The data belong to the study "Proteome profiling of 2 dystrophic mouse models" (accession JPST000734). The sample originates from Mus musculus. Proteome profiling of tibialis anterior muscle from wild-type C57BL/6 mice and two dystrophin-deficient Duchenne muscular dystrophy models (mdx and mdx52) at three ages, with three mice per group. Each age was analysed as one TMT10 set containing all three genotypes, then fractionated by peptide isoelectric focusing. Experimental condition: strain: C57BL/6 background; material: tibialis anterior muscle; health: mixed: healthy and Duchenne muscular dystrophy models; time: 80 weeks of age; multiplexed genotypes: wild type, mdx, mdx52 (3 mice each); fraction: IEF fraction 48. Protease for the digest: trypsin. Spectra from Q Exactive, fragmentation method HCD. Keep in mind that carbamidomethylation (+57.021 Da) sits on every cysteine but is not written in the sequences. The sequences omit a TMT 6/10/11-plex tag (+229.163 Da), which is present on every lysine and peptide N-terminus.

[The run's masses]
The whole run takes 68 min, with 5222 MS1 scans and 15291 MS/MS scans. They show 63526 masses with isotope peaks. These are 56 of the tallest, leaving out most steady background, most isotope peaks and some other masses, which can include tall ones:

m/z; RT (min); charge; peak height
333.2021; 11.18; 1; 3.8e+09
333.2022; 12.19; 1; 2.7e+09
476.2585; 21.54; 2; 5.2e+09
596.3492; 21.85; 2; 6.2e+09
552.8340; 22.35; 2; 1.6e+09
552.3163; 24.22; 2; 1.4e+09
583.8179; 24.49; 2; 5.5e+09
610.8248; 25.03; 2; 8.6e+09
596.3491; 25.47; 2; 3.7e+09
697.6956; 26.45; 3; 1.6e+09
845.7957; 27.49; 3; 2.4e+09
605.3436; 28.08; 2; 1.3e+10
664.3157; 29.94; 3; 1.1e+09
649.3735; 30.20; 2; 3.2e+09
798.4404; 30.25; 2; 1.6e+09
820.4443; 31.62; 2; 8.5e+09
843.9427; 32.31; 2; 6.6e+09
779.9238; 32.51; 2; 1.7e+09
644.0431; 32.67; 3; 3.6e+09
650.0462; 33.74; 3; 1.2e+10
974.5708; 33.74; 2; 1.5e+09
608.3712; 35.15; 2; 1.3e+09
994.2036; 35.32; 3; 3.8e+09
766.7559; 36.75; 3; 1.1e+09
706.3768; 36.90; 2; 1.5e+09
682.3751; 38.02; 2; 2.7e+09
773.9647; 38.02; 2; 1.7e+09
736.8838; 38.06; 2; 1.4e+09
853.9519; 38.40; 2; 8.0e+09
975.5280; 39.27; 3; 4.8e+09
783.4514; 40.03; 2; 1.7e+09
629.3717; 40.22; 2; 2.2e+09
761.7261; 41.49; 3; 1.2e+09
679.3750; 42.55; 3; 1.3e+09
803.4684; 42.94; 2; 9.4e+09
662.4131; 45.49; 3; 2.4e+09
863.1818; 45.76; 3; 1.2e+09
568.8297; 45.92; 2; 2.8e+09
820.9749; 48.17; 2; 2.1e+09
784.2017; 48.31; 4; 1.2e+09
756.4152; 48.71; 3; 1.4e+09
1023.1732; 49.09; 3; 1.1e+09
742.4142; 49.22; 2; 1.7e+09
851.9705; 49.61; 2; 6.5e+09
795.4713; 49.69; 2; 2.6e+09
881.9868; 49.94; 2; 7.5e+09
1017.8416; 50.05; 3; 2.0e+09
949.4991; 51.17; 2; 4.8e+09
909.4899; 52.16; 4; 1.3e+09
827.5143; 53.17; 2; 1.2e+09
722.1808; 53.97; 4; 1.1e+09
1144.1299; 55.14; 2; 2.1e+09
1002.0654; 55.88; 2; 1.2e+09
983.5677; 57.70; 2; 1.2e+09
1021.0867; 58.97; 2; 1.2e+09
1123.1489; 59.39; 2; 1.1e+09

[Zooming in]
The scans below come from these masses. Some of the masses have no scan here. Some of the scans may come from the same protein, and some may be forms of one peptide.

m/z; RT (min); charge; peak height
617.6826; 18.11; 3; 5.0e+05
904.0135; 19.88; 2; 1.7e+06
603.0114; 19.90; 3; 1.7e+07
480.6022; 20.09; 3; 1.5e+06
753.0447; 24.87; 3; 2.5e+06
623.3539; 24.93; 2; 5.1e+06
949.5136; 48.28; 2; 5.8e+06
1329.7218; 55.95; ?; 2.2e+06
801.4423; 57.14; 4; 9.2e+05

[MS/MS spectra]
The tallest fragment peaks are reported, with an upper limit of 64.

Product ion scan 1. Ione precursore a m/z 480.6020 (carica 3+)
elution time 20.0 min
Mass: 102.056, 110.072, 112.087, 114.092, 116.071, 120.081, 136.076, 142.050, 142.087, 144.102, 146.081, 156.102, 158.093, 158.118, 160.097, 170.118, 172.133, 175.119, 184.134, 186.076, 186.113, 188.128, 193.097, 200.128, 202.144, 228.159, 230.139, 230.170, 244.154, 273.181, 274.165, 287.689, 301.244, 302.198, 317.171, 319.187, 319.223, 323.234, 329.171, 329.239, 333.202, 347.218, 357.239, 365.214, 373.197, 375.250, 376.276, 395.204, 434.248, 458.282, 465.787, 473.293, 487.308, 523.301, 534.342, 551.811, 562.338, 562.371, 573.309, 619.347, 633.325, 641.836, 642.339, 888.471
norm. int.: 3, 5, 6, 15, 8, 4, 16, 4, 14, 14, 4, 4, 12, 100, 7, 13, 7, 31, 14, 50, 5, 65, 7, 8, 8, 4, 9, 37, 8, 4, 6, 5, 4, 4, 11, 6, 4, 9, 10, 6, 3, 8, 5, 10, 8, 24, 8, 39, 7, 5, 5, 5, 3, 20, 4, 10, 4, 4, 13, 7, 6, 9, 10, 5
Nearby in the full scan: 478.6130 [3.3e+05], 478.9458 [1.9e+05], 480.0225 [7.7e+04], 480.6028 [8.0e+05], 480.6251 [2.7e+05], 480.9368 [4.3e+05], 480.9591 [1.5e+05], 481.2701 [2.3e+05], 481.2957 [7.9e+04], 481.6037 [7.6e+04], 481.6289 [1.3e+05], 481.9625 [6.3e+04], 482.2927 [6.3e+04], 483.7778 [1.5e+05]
Interpretation: VEDKDGYR (confidence 0.99)
Source protein: Complement C4-A (C4a, A0AAQ4VMX2) (or a close relative)
What each peak is: y1 at 175.119, y3 at 395.204, y5^2 at 434.248, b1 at 329.239, b2 at 458.282, b3 at 573.309, b4^2 at 465.787, b5^2 at 523.301, b6^2 at 551.811, y1-NH3 at 158.093, a1 at 301.244, immonium E at 102.056, immonium R-NH3 at 112.087, immonium Y at 136.076, tag ion at 230.170

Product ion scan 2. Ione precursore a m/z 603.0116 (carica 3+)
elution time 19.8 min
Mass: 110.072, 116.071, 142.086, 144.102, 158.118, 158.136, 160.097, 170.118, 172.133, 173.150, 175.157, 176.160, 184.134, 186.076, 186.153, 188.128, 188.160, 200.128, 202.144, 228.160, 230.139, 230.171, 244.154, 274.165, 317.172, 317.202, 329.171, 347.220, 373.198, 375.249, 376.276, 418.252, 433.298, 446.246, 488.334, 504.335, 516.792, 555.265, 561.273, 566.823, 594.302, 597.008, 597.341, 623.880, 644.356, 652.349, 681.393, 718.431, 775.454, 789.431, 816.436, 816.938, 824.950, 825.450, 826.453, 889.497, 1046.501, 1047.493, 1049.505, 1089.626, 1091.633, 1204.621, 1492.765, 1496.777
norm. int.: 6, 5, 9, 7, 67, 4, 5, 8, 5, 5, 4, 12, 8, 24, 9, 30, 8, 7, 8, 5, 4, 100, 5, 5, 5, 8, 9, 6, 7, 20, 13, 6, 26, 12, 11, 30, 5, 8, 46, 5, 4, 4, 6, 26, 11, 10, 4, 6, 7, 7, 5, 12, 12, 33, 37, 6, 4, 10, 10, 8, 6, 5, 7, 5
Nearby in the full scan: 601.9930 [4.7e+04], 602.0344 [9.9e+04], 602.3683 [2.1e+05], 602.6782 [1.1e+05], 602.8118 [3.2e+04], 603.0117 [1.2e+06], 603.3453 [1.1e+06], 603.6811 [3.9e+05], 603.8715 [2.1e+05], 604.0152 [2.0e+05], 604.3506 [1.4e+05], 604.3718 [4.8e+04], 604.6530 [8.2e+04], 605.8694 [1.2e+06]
Interpretation: SEDKNGDVAGK (confidence 0.99)
Source protein: F-box only protein 40 (Fbxo40, P62932)
What each peak is: y1 at 376.276, y2 at 433.298, y3 at 504.335, y5 at 718.431, y6 at 775.454, y7 at 889.497, y8^2 at 623.880, y9^2 at 681.393, b1 at 317.202, b2 at 446.246, b3 at 561.273, b5^2 at 516.792, b7 at 1204.621, b8^2 at 652.349, b7-NH3^2 at 594.302, a2 at 418.252, prec-H2O^3 at 597.008, prec-NH3^3 at 597.341, int(DKNG) at 644.356, tag ion at 230.171

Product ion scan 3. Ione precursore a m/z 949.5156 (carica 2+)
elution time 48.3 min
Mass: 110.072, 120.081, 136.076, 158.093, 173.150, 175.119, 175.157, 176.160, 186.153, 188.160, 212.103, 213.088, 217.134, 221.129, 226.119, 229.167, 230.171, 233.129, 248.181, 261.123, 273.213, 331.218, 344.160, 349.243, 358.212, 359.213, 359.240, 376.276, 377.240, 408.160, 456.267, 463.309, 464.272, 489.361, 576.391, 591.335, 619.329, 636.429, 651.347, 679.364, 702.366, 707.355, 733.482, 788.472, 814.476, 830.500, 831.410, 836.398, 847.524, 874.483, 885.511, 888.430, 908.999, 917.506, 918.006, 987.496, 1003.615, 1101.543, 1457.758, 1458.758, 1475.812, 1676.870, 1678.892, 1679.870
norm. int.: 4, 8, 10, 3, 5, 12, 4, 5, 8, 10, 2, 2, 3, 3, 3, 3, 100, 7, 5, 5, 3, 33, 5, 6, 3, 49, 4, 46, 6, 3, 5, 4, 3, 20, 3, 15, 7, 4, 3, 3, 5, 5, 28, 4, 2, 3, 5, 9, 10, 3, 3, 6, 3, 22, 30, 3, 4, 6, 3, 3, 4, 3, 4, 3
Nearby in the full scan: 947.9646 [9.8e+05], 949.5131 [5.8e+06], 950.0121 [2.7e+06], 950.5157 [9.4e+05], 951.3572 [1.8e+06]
Interpretation: EPYM(ox)EGVNPFIK (confidence 0.99)
Source protein: Ras GTPase-activating protein 1 (Rasa1, E9PYG6)
What each peak is: y1 at 376.276, y2 at 489.361, y3 at 636.429, y4 at 733.482, y5 at 847.524, y7 at 1003.615, b1 at 359.213, b2 at 456.267, b3 at 619.329, y5-NH3 at 830.500, y11-CH4SO at 1475.812, b4-CH4SO at 702.366, b5-CH4SO at 831.410, b6-CH4SO at 888.430, b7-CH4SO at 987.496, b8-CH4SO at 1101.543, b11-CH4SO at 1458.758, a1 at 331.218, a3 at 591.335, int(NP) at 212.103, int(PY-CO) at 233.129, int(PY) at 261.123, int(PFI) at 358.212, int(PYM(ox)) at 408.160, immonium F at 120.081, immonium Y at 136.076, tag ion at 230.171

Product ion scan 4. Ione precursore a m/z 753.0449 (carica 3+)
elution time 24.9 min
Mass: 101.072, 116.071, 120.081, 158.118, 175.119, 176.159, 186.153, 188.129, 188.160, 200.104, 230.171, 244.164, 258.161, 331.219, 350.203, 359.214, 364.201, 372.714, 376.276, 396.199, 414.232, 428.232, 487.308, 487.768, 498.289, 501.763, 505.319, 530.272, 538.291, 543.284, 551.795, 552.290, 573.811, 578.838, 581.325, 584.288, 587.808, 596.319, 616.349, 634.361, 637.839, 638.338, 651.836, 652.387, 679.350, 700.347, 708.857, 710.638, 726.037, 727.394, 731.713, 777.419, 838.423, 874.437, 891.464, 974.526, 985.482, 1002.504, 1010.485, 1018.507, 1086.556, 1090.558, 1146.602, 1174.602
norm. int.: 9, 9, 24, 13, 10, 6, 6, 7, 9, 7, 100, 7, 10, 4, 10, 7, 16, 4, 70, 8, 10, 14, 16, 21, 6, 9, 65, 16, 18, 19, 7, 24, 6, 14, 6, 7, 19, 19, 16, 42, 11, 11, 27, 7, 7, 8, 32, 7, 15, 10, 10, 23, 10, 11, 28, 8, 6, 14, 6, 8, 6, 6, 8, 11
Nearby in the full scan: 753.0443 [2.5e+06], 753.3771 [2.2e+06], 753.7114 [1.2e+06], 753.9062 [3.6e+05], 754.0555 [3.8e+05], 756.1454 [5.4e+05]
Interpretation: ERM(ox)EQFTAQNE(me)EEK (confidence 0.90)
Source protein: Synaptopodin-2 (Synpo2, Q91YE8)
What each peak is: y1 at 376.276, y2 at 505.319, y3 at 634.361, y4 at 777.419, y5 at 891.464, y7 at 1090.558, b1 at 359.214, b2^2 at 258.161, b4^2 at 396.199, b7^2 at 584.288, y2-H2O at 487.308, y3-H2O at 616.349, y5-NH3 at 874.437, y6-NH3 at 1002.504, b2-NH3 at 498.289, b4-CH4SO at 727.394, b8-CH4SO at 1174.602, a1 at 331.219, prec-CH4SO^3 at 731.713, immonium Q at 101.072, immonium F at 120.081, tag ion at 230.171

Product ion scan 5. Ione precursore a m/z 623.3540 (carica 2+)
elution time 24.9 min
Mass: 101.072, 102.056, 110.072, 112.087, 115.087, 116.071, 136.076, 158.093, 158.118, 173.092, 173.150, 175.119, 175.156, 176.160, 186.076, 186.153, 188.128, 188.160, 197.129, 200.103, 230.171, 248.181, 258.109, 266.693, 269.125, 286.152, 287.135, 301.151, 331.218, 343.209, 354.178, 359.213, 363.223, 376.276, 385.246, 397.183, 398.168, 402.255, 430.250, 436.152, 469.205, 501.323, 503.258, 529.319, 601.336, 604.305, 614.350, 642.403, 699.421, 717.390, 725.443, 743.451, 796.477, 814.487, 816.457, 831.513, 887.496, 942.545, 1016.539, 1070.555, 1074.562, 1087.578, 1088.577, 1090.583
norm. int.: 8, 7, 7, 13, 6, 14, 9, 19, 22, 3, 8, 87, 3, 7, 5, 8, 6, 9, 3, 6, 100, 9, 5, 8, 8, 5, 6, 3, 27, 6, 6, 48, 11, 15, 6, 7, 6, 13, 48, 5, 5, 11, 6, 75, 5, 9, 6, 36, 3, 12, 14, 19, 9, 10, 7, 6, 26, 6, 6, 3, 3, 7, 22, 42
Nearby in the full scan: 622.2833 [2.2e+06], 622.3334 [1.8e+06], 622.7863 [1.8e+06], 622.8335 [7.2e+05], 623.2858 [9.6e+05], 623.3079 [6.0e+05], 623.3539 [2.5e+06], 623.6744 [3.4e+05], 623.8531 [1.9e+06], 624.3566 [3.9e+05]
Interpretation: EAVITAQER (confidence 0.99)
Source protein: Fructose-1,6-bisphosphatase isozyme 2 (Fbp2, P70695)
What each peak is: y1 at 175.119, y4 at 503.258, y5 at 604.305, y6 at 717.390, y7 at 816.457, y8 at 887.496, b1 at 359.213, b2 at 430.250, b3 at 529.319, b4 at 642.403, b5 at 743.451, b6 at 814.487, b7 at 942.545, y1-NH3 at 158.093, y2-H2O at 286.152, y2-NH3 at 287.135, b5-H2O at 725.443, b6-H2O at 796.477, a1 at 331.218, a2 at 402.255, a3 at 501.323, prec-H2O^2 at 614.350, int(TA) at 173.092, int(AQ) at 200.103, int(QE) at 258.109, int(TAQ) at 301.151, int(AVIT) at 385.246, immonium Q at 101.072, immonium E at 102.056, immonium R-NH3 at 112.087, tag ion at 230.171

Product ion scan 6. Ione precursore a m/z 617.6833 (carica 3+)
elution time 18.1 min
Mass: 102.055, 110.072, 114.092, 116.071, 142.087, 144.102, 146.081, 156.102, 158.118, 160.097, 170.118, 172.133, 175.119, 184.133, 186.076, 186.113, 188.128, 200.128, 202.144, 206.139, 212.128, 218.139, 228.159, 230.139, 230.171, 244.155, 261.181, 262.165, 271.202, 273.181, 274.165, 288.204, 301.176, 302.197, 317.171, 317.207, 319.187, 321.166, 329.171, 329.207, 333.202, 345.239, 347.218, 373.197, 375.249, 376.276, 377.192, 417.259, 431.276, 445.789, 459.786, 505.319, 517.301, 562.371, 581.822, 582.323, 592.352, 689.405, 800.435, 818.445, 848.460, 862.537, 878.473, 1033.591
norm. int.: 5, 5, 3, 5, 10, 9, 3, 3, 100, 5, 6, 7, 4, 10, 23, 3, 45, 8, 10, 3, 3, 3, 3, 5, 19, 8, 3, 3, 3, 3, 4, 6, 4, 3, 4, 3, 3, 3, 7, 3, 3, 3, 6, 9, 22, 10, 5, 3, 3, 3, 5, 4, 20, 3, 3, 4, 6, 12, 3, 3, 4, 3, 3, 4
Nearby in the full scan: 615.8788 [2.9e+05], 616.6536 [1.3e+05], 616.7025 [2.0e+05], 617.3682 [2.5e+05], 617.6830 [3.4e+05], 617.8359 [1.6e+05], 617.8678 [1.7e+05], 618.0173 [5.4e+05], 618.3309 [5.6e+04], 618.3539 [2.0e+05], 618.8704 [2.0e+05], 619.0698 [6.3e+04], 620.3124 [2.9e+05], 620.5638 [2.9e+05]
Interpretation: KTTEDEPSEK (confidence 0.99)
Source protein: Fructose-1,6-bisphosphatase isozyme 2 (Fbp2, P70695)
What each peak is: y1 at 376.276, y2 at 505.319, y3 at 592.352, y4 at 689.405, y5 at 818.445, b4^2 at 459.786, b5 at 1033.591, b5^2 at 517.301, b6^2 at 581.822, y2-H2O^2 at 244.155, y5-H2O at 800.435, immonium E at 102.055, tag ion at 230.171, b6^2 M+1 at 582.323

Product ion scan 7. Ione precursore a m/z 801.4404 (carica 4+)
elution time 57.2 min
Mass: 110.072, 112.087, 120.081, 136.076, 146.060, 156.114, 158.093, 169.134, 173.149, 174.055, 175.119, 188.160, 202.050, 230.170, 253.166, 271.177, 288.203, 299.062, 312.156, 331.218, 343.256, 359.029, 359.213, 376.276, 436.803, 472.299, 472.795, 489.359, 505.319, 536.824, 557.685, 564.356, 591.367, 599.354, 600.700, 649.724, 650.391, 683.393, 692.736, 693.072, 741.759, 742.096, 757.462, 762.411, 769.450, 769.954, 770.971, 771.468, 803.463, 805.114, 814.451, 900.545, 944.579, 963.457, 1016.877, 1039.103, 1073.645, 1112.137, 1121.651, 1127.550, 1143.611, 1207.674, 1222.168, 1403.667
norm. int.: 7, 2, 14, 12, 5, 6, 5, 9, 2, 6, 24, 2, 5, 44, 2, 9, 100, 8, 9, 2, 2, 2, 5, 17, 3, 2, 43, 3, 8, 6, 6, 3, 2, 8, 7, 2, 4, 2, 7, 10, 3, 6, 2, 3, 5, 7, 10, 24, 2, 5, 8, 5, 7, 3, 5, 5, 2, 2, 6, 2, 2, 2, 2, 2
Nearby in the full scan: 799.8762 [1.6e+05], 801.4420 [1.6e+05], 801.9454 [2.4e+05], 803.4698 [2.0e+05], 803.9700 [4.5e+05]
Interpretation: EKLDQLKQEFEFW(diox)YPVDLR (confidence 0.90)
Source protein: Leucine--tRNA ligase, cytoplasmic (Lars1, Q8BMJ2)
What each peak is: y1 at 175.119, y2 at 288.203, y5 at 599.354, y6 at 762.411, y8 at 1127.550, y10 at 1403.667, b1 at 359.213, b4 at 944.579, b4^2 at 472.795, b5^2 at 536.824, b8^3 at 557.685, b9^2 at 900.545, b9^3 at 600.700, b10^3 at 649.724, b11^3 at 692.736, b12^2 at 1112.137, b12^3 at 741.759, b13^3 at 814.451, y1-NH3 at 158.093, y2-NH3 at 271.177, y7-NH3 at 963.457, a1 at 331.218, int(PVD) at 312.156, immonium R-NH3 at 112.087, immonium F at 120.081, immonium Y at 136.076, tag ion at 230.170, b11^3 M+1 at 693.072, b12^3 M+1 at 742.096

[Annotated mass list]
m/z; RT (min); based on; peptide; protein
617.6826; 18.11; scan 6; KTTEDEPSEK; Fbp2
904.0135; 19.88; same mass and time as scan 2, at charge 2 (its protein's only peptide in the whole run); SEDKNGDVAGK; Fbxo40 (rests on one peptide)
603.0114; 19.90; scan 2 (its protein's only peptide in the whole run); SEDKNGDVAGK; Fbxo40 (rests on one peptide)
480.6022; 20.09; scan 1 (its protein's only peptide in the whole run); VEDKDGYR; C4a (or a close relative) (rests on one peptide)
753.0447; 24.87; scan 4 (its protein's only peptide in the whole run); ERM(ox)EQFTAQNE(me)EEK; Synpo2 (rests on one peptide)
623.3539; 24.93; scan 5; EAVITAQER; Fbp2
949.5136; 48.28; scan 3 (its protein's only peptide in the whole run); EPYM(ox)EGVNPFIK; Rasa1 (rests on one peptide)
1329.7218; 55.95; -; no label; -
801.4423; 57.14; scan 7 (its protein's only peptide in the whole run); EKLDQLKQEFEFW(diox)YPVDLR; Lars1 (rests on one peptide)

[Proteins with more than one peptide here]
- Scans 5 and 6: 2 peptides of Fructose-1,6-bisphosphatase isozyme 2 (Fbp2, P70695). These scans cover residues 102-110 and 142-151 of its 339 residues.